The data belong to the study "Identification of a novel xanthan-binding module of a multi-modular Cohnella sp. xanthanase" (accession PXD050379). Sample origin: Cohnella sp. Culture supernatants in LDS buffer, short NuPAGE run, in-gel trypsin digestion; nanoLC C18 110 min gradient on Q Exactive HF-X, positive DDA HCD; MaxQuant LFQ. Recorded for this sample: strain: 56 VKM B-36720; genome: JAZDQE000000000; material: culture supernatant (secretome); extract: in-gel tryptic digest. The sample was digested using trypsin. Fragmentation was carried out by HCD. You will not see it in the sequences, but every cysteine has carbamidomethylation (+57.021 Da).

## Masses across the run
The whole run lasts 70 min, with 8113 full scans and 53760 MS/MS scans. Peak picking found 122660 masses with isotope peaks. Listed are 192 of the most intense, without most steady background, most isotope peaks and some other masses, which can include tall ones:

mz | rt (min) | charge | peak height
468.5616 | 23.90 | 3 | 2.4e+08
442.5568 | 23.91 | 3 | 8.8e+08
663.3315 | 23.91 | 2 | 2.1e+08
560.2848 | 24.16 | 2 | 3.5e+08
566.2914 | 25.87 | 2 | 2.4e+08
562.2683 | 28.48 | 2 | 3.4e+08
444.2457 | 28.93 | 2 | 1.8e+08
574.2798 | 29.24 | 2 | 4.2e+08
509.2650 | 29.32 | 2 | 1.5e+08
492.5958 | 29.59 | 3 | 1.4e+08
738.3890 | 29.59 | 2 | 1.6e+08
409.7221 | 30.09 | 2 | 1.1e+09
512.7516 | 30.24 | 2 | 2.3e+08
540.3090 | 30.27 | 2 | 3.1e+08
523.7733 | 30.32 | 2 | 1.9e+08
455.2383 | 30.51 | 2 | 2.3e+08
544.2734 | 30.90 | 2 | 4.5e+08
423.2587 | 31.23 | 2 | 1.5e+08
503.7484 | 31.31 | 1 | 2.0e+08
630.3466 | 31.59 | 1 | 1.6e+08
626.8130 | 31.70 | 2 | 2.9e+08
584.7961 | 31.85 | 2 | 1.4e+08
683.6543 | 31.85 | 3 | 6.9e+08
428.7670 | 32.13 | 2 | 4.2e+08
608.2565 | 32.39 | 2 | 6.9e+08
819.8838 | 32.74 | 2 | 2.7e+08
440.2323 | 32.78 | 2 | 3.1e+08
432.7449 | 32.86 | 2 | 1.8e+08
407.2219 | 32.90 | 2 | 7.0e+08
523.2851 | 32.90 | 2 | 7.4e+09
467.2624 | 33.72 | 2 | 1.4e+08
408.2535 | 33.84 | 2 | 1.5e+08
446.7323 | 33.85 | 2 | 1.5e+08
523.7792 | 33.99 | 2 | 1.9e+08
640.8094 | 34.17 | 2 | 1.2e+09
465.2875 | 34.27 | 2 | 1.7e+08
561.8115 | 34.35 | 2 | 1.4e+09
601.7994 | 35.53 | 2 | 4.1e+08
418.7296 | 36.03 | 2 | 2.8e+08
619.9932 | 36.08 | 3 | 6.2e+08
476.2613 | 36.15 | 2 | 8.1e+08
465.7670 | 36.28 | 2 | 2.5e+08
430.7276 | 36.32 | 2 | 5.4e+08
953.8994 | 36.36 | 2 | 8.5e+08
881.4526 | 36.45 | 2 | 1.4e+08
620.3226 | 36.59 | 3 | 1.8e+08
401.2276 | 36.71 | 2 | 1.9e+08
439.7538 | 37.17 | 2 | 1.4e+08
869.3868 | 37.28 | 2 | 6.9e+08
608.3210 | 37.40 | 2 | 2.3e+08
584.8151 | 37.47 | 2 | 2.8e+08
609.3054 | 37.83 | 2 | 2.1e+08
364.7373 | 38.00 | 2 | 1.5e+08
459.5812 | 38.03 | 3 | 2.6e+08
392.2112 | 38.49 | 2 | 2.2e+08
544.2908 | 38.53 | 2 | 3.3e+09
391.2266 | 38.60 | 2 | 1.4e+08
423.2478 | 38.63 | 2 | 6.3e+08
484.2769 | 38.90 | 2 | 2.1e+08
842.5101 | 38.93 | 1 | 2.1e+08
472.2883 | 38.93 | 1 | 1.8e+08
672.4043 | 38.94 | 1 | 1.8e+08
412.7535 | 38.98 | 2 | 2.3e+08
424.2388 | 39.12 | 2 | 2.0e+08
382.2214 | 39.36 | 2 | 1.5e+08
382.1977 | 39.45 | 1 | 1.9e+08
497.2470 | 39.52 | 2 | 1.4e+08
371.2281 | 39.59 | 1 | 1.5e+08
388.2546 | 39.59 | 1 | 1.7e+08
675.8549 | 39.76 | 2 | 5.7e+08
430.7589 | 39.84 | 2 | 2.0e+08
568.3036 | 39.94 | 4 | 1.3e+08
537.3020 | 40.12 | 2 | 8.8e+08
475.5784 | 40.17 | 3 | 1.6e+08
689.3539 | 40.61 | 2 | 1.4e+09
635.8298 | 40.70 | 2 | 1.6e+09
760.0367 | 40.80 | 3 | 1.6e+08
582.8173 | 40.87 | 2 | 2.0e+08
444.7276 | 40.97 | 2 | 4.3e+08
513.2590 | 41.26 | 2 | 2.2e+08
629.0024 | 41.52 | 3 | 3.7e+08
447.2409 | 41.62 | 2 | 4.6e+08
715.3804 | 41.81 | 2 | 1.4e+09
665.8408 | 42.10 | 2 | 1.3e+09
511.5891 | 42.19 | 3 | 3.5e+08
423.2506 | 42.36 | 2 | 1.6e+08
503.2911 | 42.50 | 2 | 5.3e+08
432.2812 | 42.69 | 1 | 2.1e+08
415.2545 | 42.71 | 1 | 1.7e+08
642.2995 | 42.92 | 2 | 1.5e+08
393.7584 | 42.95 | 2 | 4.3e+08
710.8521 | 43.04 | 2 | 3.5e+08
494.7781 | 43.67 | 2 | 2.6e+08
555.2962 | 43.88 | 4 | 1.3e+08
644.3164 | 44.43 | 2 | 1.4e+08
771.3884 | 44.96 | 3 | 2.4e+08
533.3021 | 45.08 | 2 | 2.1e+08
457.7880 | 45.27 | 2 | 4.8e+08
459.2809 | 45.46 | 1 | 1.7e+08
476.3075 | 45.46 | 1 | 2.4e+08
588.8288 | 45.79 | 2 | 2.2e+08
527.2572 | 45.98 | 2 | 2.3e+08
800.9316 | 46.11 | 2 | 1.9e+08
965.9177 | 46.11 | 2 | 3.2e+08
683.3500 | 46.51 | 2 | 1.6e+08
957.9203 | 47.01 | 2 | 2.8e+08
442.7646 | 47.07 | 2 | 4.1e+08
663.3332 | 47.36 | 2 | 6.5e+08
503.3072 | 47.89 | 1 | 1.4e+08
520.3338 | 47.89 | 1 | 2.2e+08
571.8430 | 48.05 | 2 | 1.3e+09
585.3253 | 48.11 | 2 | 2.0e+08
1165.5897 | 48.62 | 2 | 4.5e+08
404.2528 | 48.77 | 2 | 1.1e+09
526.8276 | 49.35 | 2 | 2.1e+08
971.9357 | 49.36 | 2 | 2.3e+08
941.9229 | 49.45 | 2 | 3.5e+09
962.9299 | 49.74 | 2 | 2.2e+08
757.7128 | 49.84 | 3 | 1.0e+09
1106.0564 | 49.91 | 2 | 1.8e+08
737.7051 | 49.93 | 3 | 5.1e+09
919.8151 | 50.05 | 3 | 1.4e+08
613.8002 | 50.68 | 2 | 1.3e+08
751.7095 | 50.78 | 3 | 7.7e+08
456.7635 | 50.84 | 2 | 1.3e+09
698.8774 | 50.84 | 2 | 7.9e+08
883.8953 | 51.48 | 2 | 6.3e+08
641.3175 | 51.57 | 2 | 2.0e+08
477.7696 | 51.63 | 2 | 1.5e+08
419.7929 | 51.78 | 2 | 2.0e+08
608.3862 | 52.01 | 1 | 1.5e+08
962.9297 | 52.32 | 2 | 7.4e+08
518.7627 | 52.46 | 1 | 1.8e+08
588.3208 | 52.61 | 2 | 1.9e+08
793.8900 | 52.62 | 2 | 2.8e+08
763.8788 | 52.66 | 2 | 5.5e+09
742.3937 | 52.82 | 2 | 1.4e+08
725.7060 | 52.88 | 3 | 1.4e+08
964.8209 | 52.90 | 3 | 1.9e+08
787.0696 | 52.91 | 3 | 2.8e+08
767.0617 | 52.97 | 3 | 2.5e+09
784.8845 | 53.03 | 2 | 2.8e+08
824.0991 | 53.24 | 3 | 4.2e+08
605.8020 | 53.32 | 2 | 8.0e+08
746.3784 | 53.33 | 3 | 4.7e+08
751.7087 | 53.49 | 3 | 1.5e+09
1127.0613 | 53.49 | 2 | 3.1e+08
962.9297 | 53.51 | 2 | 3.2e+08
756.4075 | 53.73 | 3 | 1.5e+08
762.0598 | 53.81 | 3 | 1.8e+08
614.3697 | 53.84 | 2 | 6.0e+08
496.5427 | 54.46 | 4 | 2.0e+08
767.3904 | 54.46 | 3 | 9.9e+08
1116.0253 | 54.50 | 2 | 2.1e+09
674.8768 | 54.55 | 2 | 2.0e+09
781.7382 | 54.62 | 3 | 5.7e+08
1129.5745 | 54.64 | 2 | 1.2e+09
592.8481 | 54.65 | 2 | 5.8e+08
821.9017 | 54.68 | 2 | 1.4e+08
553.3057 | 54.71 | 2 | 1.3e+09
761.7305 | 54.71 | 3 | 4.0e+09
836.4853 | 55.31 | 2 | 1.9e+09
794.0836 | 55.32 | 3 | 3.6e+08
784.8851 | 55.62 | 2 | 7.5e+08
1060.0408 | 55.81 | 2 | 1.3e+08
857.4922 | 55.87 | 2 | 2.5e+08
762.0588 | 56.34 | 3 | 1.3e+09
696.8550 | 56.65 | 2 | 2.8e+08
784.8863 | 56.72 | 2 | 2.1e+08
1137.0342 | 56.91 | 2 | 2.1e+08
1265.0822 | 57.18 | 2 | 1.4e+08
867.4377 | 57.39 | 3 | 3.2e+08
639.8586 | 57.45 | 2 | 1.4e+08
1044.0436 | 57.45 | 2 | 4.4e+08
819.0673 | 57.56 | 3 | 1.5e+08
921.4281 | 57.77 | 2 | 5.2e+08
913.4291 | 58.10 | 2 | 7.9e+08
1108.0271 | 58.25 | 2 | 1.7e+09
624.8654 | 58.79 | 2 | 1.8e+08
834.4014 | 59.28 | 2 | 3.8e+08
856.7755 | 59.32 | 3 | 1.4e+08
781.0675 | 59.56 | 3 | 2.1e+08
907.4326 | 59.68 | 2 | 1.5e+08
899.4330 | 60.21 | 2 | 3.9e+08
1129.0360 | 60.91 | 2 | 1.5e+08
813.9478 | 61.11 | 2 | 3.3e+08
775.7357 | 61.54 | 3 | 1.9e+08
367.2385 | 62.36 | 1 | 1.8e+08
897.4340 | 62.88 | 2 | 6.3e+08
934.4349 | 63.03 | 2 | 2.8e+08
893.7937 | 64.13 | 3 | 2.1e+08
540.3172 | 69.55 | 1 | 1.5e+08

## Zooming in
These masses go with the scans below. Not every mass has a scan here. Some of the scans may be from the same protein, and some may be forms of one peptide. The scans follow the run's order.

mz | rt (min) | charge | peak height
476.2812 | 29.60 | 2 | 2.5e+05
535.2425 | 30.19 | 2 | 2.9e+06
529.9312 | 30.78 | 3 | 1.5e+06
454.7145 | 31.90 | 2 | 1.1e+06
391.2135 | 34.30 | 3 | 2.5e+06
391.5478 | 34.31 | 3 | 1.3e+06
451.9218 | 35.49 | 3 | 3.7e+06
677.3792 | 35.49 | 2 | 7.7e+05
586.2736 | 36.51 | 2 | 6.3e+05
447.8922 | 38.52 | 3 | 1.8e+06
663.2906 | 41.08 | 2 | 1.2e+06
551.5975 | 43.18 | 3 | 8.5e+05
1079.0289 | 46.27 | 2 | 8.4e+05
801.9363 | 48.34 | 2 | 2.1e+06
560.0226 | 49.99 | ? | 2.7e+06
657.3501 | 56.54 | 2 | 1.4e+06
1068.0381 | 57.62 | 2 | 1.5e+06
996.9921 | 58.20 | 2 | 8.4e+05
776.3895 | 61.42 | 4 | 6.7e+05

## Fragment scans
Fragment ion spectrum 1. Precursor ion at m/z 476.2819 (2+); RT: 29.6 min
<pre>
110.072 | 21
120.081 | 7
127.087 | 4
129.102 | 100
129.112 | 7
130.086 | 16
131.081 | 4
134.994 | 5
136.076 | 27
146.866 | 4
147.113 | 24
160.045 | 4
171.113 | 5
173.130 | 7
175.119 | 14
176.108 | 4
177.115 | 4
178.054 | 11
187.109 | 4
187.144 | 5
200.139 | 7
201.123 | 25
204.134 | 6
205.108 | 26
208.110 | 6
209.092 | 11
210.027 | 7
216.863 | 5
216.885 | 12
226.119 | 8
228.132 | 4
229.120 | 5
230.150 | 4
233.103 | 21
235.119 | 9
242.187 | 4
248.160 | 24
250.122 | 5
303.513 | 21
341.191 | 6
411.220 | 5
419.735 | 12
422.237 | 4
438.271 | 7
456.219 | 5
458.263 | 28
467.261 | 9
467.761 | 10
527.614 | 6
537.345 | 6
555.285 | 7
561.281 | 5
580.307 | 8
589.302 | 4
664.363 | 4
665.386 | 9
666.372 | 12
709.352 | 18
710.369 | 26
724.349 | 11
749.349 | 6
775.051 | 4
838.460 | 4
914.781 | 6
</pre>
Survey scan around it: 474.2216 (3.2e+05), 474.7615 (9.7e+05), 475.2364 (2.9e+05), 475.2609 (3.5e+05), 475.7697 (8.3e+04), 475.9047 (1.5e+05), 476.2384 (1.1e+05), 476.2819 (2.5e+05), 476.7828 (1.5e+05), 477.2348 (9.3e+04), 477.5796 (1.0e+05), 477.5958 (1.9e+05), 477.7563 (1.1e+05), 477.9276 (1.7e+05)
Leading candidate: none found

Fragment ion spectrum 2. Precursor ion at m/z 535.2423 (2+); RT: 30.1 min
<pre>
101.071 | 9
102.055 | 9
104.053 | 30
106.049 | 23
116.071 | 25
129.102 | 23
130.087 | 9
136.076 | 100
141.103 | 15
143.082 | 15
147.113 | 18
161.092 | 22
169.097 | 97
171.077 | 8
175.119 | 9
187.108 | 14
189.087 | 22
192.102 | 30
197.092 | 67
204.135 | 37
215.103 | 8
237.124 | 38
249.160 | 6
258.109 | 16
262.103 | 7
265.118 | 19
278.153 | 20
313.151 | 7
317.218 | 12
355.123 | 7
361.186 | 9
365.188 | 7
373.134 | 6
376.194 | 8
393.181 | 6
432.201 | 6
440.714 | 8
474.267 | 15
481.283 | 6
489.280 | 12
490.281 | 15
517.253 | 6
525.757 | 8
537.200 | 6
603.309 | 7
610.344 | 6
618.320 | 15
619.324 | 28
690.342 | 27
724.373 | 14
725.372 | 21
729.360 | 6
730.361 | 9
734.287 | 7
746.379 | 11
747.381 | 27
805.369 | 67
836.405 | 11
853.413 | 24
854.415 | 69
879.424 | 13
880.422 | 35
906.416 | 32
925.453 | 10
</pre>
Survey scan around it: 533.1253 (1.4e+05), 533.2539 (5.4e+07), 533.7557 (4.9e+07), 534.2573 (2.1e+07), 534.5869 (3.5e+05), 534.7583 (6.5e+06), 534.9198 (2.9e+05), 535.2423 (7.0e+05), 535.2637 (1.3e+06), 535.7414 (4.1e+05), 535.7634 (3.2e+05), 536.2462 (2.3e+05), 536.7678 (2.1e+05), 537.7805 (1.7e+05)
Leading candidate: YTDSELGER - near certain, 99%
Source protein: Glutamate synthase large subunit (gltB, A0ABT6TBD1, Cohnella hashimotonis)
Fragment ions: 102.06 imm. E | 136.08 imm. Y | 175.12 y1 | 237.12 a2 | 265.12 b2 | 361.19 y3 | 474.27 y4 | 603.31 y5 | 690.34 y6 | 805.37 y7 | 906.42 y8

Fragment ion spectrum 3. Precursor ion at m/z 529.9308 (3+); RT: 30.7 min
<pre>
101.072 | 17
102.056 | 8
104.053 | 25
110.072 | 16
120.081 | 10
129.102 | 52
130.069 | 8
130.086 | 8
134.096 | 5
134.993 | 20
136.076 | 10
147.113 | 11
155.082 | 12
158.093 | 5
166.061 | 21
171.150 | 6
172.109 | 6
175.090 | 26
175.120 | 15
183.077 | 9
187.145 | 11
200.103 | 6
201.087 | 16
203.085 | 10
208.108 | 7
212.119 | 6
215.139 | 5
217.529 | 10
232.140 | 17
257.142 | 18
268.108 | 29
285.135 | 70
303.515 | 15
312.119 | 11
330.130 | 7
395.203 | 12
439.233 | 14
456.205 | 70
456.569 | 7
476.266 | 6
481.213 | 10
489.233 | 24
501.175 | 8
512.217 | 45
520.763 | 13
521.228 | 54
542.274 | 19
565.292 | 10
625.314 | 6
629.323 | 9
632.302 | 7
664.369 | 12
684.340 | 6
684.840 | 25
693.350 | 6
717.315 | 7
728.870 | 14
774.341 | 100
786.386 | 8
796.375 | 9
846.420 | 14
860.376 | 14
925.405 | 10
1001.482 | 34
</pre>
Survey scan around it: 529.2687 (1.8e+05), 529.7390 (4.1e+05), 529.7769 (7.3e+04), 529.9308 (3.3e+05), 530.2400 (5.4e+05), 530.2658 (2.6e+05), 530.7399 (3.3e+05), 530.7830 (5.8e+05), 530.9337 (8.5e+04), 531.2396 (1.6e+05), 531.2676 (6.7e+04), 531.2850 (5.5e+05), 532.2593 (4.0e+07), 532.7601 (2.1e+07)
Leading candidate: MAQGAKPGEGGQLMGR - near certain, 99%
Source protein: Glutamate synthase large subunit (gltB, A0ABT6TBD1, Cohnella hashimotonis)
Fragment ions: 101.07 imm. Q | 102.06 imm. E | 104.05 imm. M | 158.09 y1-NH3 | 175.09 a2 | 175.12 y1 | 203.09 b2 | 232.14 y2 | 476.27 y4 | 565.29 y11(2+) | 629.32 y13(2+) | 684.84 y14-NH3(2+) | 693.35 y14(2+) | 728.87 y15(2+) | 1001.48 y10

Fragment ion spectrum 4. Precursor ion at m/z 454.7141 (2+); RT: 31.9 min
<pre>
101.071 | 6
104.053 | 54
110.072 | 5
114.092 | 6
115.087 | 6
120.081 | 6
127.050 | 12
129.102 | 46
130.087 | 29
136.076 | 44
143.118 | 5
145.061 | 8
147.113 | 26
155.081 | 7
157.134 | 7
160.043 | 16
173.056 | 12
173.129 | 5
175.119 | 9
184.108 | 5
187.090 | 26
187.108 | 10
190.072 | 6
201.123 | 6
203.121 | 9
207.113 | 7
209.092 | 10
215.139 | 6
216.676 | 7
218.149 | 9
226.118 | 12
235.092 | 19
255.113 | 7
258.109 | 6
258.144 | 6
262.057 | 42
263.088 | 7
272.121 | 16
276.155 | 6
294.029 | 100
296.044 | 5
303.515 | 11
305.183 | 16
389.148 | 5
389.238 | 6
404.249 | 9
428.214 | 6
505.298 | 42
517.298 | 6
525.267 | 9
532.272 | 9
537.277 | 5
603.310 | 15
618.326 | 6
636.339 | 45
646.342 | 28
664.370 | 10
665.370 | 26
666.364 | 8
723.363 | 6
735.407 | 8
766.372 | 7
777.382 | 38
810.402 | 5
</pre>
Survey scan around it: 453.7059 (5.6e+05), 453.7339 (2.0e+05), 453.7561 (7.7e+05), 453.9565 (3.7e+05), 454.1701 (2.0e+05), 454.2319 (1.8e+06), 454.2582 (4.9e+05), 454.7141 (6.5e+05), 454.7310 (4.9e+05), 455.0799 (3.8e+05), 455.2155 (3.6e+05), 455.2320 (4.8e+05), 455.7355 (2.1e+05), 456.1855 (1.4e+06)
Leading candidate: MMEQIEK - near certain, 99%
Source protein: Glutamate synthase large subunit (gltB, A0ABT6TBD1, Cohnella hashimotonis)
Fragment ions: 101.07 imm. Q | 104.05 imm. M | 129.10 y1-H2O | 130.09 y1-NH3 | 147.11 y1 | 235.09 a2 | 258.14 y2-H2O | 263.09 b2 | 276.16 y2 | 389.15 int MEQ | 389.24 y3 | 517.30 y4 | 646.34 y5 | 777.38 y6
Likely also present: GDVMTVSAK (2+, m/z 454.23): 173.06 b2 | 218.15 y2 | 305.18 y3 | 404.25 y4 | 505.30 y5 | 636.34 y6 | 735.41 y7

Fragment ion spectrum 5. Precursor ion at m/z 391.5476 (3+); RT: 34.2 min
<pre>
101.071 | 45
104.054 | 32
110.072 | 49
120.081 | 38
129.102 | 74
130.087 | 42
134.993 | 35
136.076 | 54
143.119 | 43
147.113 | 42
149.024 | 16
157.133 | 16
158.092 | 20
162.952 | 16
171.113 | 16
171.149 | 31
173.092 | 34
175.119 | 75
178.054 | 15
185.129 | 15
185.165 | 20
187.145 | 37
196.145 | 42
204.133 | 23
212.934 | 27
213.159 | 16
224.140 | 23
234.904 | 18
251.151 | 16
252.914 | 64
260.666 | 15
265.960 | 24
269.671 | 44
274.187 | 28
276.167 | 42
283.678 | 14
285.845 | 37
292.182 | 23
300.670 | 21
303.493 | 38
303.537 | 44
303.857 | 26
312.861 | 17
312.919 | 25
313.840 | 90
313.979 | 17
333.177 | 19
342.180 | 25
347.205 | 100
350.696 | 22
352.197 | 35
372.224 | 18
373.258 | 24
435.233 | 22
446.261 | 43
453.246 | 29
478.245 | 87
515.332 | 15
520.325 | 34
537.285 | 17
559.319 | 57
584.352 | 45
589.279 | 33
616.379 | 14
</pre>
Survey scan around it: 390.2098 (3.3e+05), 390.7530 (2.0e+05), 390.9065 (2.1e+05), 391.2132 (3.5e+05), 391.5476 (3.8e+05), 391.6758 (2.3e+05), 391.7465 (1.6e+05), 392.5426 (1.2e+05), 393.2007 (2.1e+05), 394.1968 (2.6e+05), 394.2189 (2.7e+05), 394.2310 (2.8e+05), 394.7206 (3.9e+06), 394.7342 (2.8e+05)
Leading candidate: TIHTLQMATR isolated at M+1 - near certain, 99%
Source protein: Glutamate synthase large subunit (gltB, A0ABT6TBD1, Cohnella hashimotonis)
Fragment ions: 101.07 imm. Q | 104.05 imm. M | 110.07 imm. H | 158.09 y1-NH3 | 175.12 y1 | 187.15 a2 | 276.17 y2 | 347.21 y3 | 352.20 b3 | 435.23 b4-H2O | 453.25 b4 | 478.25 y4 | 589.28 y5-NH3

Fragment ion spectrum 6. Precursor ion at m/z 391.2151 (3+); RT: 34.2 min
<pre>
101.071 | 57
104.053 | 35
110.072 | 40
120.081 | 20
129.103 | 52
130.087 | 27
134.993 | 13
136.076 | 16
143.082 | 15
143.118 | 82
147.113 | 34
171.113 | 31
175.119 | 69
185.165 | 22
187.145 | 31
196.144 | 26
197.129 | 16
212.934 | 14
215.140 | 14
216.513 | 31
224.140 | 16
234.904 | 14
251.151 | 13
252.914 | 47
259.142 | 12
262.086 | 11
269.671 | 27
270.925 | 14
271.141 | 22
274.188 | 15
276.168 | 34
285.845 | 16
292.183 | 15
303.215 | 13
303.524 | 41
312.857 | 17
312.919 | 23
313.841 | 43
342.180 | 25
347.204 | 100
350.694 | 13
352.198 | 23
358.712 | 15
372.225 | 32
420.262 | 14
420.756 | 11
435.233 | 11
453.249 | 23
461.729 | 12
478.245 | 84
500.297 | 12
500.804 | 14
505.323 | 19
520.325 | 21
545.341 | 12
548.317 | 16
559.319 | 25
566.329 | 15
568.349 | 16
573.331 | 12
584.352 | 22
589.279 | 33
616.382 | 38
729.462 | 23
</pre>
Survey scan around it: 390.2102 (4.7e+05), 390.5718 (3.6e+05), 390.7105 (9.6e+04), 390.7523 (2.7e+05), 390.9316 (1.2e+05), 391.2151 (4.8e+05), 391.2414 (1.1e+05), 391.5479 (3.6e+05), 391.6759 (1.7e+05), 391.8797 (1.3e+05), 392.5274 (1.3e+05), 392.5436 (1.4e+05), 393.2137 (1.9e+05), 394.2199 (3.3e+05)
Leading candidate: TIHTLQMATR - near certain, 99%
Source protein: Glutamate synthase large subunit (gltB, A0ABT6TBD1, Cohnella hashimotonis)
Fragment ions: 101.07 imm. Q | 104.05 imm. M | 110.07 imm. H | 175.12 y1 | 187.15 a2 | 197.13 b2-H2O | 215.14 b2 | 259.14 y2-NH3 | 276.17 y2 | 347.20 y3 | 352.20 b3 | 435.23 b4-H2O | 453.25 b4 | 478.25 y4 | 548.32 b5-H2O | 566.33 b5 | 589.28 y5-NH3

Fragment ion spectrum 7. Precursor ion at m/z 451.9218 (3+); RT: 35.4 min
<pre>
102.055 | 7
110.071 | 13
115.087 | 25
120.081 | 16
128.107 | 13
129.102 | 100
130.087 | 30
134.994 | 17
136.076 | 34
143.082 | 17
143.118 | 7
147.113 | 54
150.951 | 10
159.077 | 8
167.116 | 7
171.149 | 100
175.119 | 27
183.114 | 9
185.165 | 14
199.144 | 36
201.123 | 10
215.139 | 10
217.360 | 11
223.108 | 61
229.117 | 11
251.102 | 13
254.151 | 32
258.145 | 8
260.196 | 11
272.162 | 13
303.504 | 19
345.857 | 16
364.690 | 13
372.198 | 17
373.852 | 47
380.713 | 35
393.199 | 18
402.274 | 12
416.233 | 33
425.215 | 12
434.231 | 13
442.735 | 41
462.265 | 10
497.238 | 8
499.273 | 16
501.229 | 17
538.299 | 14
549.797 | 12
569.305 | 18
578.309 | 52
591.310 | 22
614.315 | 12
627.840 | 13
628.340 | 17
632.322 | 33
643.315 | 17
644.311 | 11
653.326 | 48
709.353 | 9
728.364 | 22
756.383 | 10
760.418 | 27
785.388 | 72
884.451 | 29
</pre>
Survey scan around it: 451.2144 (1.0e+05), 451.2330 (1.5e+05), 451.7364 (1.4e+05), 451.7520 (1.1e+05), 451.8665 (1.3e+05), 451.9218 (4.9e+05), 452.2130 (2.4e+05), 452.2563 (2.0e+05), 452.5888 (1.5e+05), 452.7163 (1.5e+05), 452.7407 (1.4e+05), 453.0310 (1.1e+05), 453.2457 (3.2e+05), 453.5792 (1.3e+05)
Leading candidate: VVGTIVGHEVTSR - near certain, 99%
Source protein: Glutamate synthase large subunit (gltB, A0ABT6TBD1, Cohnella hashimotonis)
Fragment ions: 102.06 imm. E | 110.07 imm. H | 171.15 a2 | 175.12 y1 | 199.14 b2 | 254.15 int GTI-H2O | 258.15 int VGT | 272.16 int GTI | 364.69 y6(2+) | 393.20 y7(2+) | 442.74 y8(2+) | 462.27 y4 | 499.27 y9(2+) | 549.80 y10(2+) | 569.31 y11-H2O(2+) | 578.31 y11(2+) | 591.31 y5 | 627.84 y12(2+) | 628.34 y12(2+) 13C | 728.36 y6 | 785.39 y7 | 884.45 y8

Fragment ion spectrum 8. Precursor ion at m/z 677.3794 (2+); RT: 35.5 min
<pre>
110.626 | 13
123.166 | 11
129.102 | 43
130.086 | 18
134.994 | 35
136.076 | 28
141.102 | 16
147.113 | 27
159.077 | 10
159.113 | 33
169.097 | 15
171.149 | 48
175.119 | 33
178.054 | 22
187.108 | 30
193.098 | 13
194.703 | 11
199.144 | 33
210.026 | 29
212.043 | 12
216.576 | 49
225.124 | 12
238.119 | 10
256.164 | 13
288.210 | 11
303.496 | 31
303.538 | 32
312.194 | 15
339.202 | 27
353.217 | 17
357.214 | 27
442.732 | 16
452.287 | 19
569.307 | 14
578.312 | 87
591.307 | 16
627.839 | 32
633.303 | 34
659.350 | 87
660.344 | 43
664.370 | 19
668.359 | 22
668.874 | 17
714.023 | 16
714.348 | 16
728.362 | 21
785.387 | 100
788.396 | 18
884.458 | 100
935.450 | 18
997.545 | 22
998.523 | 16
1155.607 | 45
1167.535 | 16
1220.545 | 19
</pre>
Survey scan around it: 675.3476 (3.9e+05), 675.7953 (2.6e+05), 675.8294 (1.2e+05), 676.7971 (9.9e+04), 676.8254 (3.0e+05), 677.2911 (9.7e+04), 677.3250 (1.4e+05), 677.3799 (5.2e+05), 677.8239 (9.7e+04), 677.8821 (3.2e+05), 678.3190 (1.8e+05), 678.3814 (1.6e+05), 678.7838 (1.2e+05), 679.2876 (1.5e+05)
Same neutral mass as scan 7, at another charge and at about the same time. Shared peaks include scan 7's y1, y5, y6, y7, y8, y8(2+), y11(2+) and y12(2+).
Leading candidate: VVGTIVGHEVTSR - near certain, 99%
Source protein: Glutamate synthase large subunit (gltB, A0ABT6TBD1, Cohnella hashimotonis)
Fragment ions: 159.08 int GT | 171.15 a2 | 175.12 y1 | 199.14 b2 | 256.16 b3 | 339.20 b4-H2O | 357.21 b4 | 442.73 y8(2+) | 452.29 b5-H2O | 569.31 y11-H2O(2+) | 578.31 y11(2+) | 591.31 y5 | 627.84 y12(2+) | 668.87 prec-NH3(2+) | 728.36 y6 | 785.39 y7 | 884.46 y8 | 997.55 y9 | 1155.61 y11

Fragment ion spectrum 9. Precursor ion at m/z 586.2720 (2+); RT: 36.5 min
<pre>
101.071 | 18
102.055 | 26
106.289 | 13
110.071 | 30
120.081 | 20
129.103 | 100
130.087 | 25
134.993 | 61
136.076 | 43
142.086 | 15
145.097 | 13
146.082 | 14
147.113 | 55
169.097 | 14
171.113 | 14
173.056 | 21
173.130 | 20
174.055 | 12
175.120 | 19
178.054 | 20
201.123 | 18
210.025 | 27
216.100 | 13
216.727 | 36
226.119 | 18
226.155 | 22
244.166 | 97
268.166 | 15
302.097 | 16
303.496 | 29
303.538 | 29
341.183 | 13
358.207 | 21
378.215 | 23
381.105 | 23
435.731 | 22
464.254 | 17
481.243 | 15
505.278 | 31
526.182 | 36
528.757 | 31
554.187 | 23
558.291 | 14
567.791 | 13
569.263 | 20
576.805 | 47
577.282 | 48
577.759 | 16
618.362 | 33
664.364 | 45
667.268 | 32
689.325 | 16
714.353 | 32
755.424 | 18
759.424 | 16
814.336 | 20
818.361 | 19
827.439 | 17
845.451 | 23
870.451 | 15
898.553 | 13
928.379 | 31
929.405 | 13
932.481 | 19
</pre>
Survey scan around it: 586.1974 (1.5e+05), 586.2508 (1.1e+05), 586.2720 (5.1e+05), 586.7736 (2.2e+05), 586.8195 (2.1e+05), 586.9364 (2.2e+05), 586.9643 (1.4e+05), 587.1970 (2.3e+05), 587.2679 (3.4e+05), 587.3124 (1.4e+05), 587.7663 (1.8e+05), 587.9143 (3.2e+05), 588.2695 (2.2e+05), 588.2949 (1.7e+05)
Leading candidate: DGEDHLFNPK - near certain, 99%
Source protein: Glutamate synthase large subunit (gltB, A0ABT6TBD1, Cohnella hashimotonis)
Fragment ions: 102.06 imm. E | 110.07 imm. H | 120.08 imm. F | 129.10 y1-H2O | 130.09 y1-NH3 | 147.11 y1 | 173.06 b2 | 226.16 y2-H2O | 244.17 y2 | 302.10 b3 | 341.18 y3-NH3 | 358.21 y3 | 378.22 y6(2+) | 435.73 y7(2+) | 505.28 y4 | 528.76 y9(2+) | 554.19 b5 | 577.76 prec-NH3(2+) | 618.36 y5 | 667.27 b6 | 755.42 y6 | 814.34 b7 | 870.45 y7 | 928.38 b8

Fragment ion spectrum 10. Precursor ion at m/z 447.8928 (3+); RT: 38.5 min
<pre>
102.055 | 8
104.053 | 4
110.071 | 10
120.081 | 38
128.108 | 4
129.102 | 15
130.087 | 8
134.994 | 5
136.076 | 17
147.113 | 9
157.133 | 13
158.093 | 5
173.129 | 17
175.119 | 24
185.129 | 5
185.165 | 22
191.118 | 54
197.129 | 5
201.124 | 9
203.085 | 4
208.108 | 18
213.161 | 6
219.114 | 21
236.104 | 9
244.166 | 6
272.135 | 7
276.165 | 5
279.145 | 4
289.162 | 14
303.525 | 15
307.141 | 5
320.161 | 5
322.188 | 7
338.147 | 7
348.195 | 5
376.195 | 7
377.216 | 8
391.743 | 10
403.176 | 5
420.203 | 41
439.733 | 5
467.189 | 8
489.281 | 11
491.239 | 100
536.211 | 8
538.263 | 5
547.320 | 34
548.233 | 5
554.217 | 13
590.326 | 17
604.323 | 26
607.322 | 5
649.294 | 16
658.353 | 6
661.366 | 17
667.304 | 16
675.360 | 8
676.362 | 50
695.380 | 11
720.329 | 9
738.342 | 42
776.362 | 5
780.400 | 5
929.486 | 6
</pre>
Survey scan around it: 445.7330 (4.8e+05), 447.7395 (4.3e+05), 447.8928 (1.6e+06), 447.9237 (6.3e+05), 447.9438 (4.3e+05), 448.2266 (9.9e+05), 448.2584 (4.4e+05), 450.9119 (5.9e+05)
Leading candidate: EAHESLAIAMNR - near certain, 99%
Source protein: Glutamate synthase large subunit (gltB, A0ABT6TBD1, Cohnella hashimotonis)
Fragment ions: 102.06 a1 | 104.05 imm. M | 110.07 imm. H | 157.13 int LA-CO | 158.09 y1-NH3 | 173.13 int SL-CO | 175.12 y1 | 185.13 int LA | 201.12 int SL | 203.09 int AM | 272.14 y2-NH3 | 289.16 y2 | 338.15 b3 | 403.18 y3-NH3 | 420.20 y3 | 467.19 b4 | 491.24 y4 | 536.21 b5-H2O | 554.22 b5 | 604.32 y5 | 649.29 b6-H2O | 667.30 b6 | 675.36 y6 | 720.33 b7-H2O | 738.34 b7

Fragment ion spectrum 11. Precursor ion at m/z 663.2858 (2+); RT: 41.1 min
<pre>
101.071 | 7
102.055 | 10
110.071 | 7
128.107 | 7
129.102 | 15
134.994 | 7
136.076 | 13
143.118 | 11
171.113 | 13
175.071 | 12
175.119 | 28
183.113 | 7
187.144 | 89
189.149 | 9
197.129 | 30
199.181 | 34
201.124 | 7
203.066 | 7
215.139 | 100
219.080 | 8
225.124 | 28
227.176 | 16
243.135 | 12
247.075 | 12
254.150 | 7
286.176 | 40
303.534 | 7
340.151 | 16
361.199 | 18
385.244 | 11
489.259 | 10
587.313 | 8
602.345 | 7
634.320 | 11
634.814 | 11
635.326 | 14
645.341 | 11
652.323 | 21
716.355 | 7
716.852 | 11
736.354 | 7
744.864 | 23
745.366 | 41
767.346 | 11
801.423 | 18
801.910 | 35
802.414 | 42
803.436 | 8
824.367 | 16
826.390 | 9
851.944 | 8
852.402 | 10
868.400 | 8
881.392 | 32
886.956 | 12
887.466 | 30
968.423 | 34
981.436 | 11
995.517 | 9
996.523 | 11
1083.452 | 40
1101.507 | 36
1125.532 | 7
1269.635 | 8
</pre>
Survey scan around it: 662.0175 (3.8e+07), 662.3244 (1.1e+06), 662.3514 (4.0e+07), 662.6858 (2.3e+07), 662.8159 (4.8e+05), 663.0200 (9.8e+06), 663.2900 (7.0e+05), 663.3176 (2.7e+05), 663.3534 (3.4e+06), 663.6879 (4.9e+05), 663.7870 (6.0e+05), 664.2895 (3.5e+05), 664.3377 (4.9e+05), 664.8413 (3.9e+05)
Leading candidate: ELDSGGDYQWR - very likely, 90%
Source protein: Glutamate synthase large subunit (gltB, A0ABT6TBD1, Cohnella hashimotonis)
Fragment ions: 101.07 imm. Q | 102.06 a1 | 136.08 imm. Y | 175.12 y1 | 215.14 a2 | 225.12 b2-H2O | 243.14 b2 | 340.15 b3-H2O | 361.20 y2 | 489.26 y3 | 652.32 y4 | 767.35 y5 | 824.37 y6 | 881.39 y7 | 968.42 y8 | 1083.45 y9

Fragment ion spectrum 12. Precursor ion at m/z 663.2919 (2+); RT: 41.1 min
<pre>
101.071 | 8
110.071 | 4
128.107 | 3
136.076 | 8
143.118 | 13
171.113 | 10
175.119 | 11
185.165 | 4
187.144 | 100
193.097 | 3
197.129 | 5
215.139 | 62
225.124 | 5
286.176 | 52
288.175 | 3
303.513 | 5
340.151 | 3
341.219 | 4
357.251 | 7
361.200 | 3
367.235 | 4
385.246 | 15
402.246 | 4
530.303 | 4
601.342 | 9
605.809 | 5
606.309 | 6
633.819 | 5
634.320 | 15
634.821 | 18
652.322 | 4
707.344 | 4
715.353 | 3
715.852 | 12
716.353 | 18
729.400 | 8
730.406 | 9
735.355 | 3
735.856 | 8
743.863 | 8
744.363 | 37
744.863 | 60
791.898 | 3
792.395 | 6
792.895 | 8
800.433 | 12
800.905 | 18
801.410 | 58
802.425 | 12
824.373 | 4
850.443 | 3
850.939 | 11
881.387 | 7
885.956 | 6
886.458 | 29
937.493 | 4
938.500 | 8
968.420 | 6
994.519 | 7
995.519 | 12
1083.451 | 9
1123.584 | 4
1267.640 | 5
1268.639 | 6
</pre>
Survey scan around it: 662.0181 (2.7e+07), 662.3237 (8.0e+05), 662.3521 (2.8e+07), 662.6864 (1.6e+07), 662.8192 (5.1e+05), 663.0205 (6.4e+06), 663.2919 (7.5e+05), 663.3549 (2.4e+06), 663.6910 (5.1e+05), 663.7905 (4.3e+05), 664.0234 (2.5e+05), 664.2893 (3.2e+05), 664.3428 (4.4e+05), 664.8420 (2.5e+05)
The same precursor as scan 11 and at about the same time. Recurring here: that scan's y1, y2, y4, y6, y7, y8 and y9.
Leading candidate: ELDSGGDYQWR - near certain, 99%
Source protein: Glutamate synthase large subunit (gltB, A0ABT6TBD1, Cohnella hashimotonis)
Fragment ions: 101.07 imm. Q | 136.08 imm. Y | 175.12 y1 | 215.14 a2 | 225.12 b2-H2O | 340.15 b3-H2O | 361.20 y2 | 652.32 y4 | 824.37 y6 | 881.39 y7 | 968.42 y8 | 1083.45 y9
Likely also present: TIAVIGYGSQGHAQAQNLR (3+, m/z 662.02): 286.18 b3 | 385.25 b4 | 402.25 y3 | 530.30 y4 | 601.34 y5 | 729.40 y6 | 800.43 y7 | 937.49 y8 | 994.52 y9

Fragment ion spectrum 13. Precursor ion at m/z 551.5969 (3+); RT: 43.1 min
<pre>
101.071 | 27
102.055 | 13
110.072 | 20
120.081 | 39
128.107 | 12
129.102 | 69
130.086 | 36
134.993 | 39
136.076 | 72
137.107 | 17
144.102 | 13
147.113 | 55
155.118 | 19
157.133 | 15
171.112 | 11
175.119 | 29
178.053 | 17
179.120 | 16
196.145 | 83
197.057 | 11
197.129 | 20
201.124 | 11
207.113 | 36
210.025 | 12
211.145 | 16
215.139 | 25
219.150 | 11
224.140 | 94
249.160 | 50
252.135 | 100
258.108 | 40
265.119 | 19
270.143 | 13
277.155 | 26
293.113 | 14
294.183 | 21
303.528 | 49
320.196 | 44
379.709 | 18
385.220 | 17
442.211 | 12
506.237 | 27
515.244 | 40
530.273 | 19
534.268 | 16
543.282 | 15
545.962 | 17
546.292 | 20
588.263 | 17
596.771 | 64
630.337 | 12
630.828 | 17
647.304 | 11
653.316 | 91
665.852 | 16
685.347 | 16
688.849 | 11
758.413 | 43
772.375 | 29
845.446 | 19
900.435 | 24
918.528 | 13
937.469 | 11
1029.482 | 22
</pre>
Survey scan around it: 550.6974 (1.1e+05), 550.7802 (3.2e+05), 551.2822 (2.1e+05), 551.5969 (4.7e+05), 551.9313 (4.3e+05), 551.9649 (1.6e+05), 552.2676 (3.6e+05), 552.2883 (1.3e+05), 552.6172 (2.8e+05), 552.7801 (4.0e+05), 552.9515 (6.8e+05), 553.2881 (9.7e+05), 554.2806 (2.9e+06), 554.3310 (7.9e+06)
Leading candidate: unidentified

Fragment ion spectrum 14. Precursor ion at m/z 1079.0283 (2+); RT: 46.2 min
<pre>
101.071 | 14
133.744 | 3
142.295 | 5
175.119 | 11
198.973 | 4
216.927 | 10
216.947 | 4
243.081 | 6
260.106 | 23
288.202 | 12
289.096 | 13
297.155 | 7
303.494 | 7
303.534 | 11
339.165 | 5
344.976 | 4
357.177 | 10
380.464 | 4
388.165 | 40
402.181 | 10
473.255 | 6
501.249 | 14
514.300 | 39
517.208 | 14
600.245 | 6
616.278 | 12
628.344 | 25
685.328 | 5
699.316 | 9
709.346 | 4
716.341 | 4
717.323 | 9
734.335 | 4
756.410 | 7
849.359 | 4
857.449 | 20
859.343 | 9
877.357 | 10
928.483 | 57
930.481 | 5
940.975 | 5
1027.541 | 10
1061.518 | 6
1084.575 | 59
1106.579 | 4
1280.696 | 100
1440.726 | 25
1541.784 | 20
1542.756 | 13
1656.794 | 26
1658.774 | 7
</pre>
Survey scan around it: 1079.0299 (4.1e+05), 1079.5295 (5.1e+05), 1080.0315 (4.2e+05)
Leading candidate: VCQLDTCPVGVATQNPELR - near certain, 99%
Source protein: Glutamate synthase large subunit (gltB, A0ABT6TBD1, Cohnella hashimotonis)
Fragment ions: 101.07 imm. Q | 175.12 y1 | 260.11 b2 | 288.20 y2 | 289.10 int CQ | 357.18 int QLD | 388.17 b3 | 402.18 int CQL | 473.26 a4 | 501.25 b4 | 514.30 y4 | 517.21 int CQLD | 616.28 b5 | 628.34 y5 | 699.32 b6-H2O | 717.32 b6 | 756.41 y6 | 849.36 a7 | 857.45 y7 | 859.34 b7-H2O | 877.36 b7 | 928.48 y8 | 940.98 y17-NH3(2+) | 1027.54 y9 | 1084.58 y10 | 1280.70 y12 | 1440.73 y13 | 1541.78 y14 | 1656.79 y15

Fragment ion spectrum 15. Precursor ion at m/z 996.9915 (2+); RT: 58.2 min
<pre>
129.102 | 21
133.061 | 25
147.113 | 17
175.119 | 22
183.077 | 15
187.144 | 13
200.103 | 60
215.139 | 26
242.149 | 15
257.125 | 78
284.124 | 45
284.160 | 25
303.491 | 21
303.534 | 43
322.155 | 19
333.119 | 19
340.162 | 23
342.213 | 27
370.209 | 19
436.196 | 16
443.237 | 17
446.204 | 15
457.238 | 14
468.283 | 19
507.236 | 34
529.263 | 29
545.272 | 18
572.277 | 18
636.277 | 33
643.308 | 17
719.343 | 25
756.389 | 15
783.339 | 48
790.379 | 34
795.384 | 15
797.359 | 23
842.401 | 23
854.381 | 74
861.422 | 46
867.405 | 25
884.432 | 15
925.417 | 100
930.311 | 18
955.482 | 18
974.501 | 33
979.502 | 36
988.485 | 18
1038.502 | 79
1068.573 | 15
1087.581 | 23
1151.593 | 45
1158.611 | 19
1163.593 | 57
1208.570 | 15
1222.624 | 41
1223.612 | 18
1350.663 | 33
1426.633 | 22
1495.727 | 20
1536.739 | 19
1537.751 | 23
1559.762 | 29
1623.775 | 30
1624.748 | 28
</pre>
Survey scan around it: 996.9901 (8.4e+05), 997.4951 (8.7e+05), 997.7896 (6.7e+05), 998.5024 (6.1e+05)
Leading candidate: AQGLSGEQALLAAFEANM(ox)R - near certain, 99%
Source protein: Glutamate synthase large subunit (gltB, A0ABT6TBD1, Cohnella hashimotonis)
Fragment ions: 175.12 y1 | 183.08 b2-NH3 | 200.10 b2 | 257.13 b3 | 322.16 y2 | 342.21 a4 | 370.21 b4 | 436.20 y3 | 443.24 y4-CH4SO | 457.24 b5 | 507.24 y4 | 572.28 y5-CH4SO | 636.28 y5 | 643.31 b7 | 719.34 y6-CH4SO | 783.34 y6 | 790.38 y7-CH4SO | 842.40 b9 | 854.38 y7 | 861.42 y8-CH4SO | 925.42 y8 | 955.48 b10 | 974.50 y9-CH4SO | 988.49 prec-NH3(2+) | 1038.50 y9 | 1068.57 b11 | 1087.58 y10-CH4SO | 1151.59 y10 | 1222.62 y11 | 1350.66 y12 | 1536.74 y14 | 1537.75 y14 13C | 1623.78 y15

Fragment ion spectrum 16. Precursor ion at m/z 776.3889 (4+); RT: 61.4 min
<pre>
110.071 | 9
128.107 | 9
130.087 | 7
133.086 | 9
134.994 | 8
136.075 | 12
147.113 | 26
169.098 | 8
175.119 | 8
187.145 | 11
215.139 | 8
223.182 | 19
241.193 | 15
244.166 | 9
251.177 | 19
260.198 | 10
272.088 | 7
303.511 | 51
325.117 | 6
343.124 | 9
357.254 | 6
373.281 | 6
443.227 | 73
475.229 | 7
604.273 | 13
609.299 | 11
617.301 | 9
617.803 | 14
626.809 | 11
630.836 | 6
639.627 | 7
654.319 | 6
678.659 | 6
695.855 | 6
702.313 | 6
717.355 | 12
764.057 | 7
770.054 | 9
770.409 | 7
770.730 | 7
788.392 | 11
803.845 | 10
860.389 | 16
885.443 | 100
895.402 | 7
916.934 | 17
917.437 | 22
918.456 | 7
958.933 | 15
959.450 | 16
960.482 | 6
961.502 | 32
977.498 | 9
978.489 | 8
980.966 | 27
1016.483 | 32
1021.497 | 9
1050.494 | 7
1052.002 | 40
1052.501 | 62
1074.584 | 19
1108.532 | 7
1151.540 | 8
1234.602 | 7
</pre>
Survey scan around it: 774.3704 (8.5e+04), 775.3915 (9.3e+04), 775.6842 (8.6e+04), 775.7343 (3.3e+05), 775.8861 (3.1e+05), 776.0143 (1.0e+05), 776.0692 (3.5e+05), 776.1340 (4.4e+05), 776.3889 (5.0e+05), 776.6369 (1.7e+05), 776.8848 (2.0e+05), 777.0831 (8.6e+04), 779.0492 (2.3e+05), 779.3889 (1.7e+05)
Leading candidate: SQNHGLEESLDMQHLLQAALPAIENGER isolated at M+2 - very likely, 90%
Source protein: Glutamate synthase large subunit (gltB, A0ABT6TBD1, Cohnella hashimotonis)
Fragment ions: 110.07 imm. H | 169.10 int PA | 175.12 y1 | 443.23 y8(2+) | 475.23 y4 | 604.27 y5 | 654.32 b17(3+) | 717.36 y6 | 788.39 y7 | 803.85 b14(2+) | 860.39 b15(2+) | 885.44 y8 | 895.40 b8 | 916.93 b16(2+) | 917.44 b16(2+) 13C | 980.97 b17(2+) | 1016.48 b18(2+) | 1052.00 b19(2+) | 1052.50 b19(2+) 13C | 1108.53 b20(2+)

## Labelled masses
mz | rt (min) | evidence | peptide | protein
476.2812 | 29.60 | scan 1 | unassigned | -
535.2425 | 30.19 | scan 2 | YTDSELGER | gltB
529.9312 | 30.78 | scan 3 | MAQGAKPGEGGQLMGR | gltB
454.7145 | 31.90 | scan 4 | MMEQIEK | gltB
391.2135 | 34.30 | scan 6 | TIHTLQMATR | gltB
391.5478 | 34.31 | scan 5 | TIHTLQMATR isolated at M+1 | gltB
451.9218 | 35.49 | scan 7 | VVGTIVGHEVTSR | gltB
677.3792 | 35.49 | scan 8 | VVGTIVGHEVTSR | gltB
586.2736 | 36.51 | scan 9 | DGEDHLFNPK | gltB
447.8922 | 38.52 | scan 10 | EAHESLAIAMNR | gltB
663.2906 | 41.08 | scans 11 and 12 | ELDSGGDYQWR | gltB
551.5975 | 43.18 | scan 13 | unassigned | -
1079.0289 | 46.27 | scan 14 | VCQLDTCPVGVATQNPELR | gltB
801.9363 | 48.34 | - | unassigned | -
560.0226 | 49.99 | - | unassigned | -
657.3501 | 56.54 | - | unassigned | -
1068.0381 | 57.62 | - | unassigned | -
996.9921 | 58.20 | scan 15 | AQGLSGEQALLAAFEANM(ox)R | gltB
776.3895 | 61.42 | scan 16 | SQNHGLEESLDMQHLLQAALPAIENGER isolated at M+2 | gltB

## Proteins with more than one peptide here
- Scans 2, 3, 4, 5, 6, 7, 8, 9, 10, 11, 12, 14, 15 and 16: 11 peptides of Glutamate synthase large subunit (gltB, A0ABT6TBD1, Cohnella hashimotonis). These scans cover residues 798-808, 810-829, 894-905, 960-975, 1135-1153, 1232-1259, 1272-1284, 1465-1473, 1496-1502 and 1505-1523 of its 1531 residues.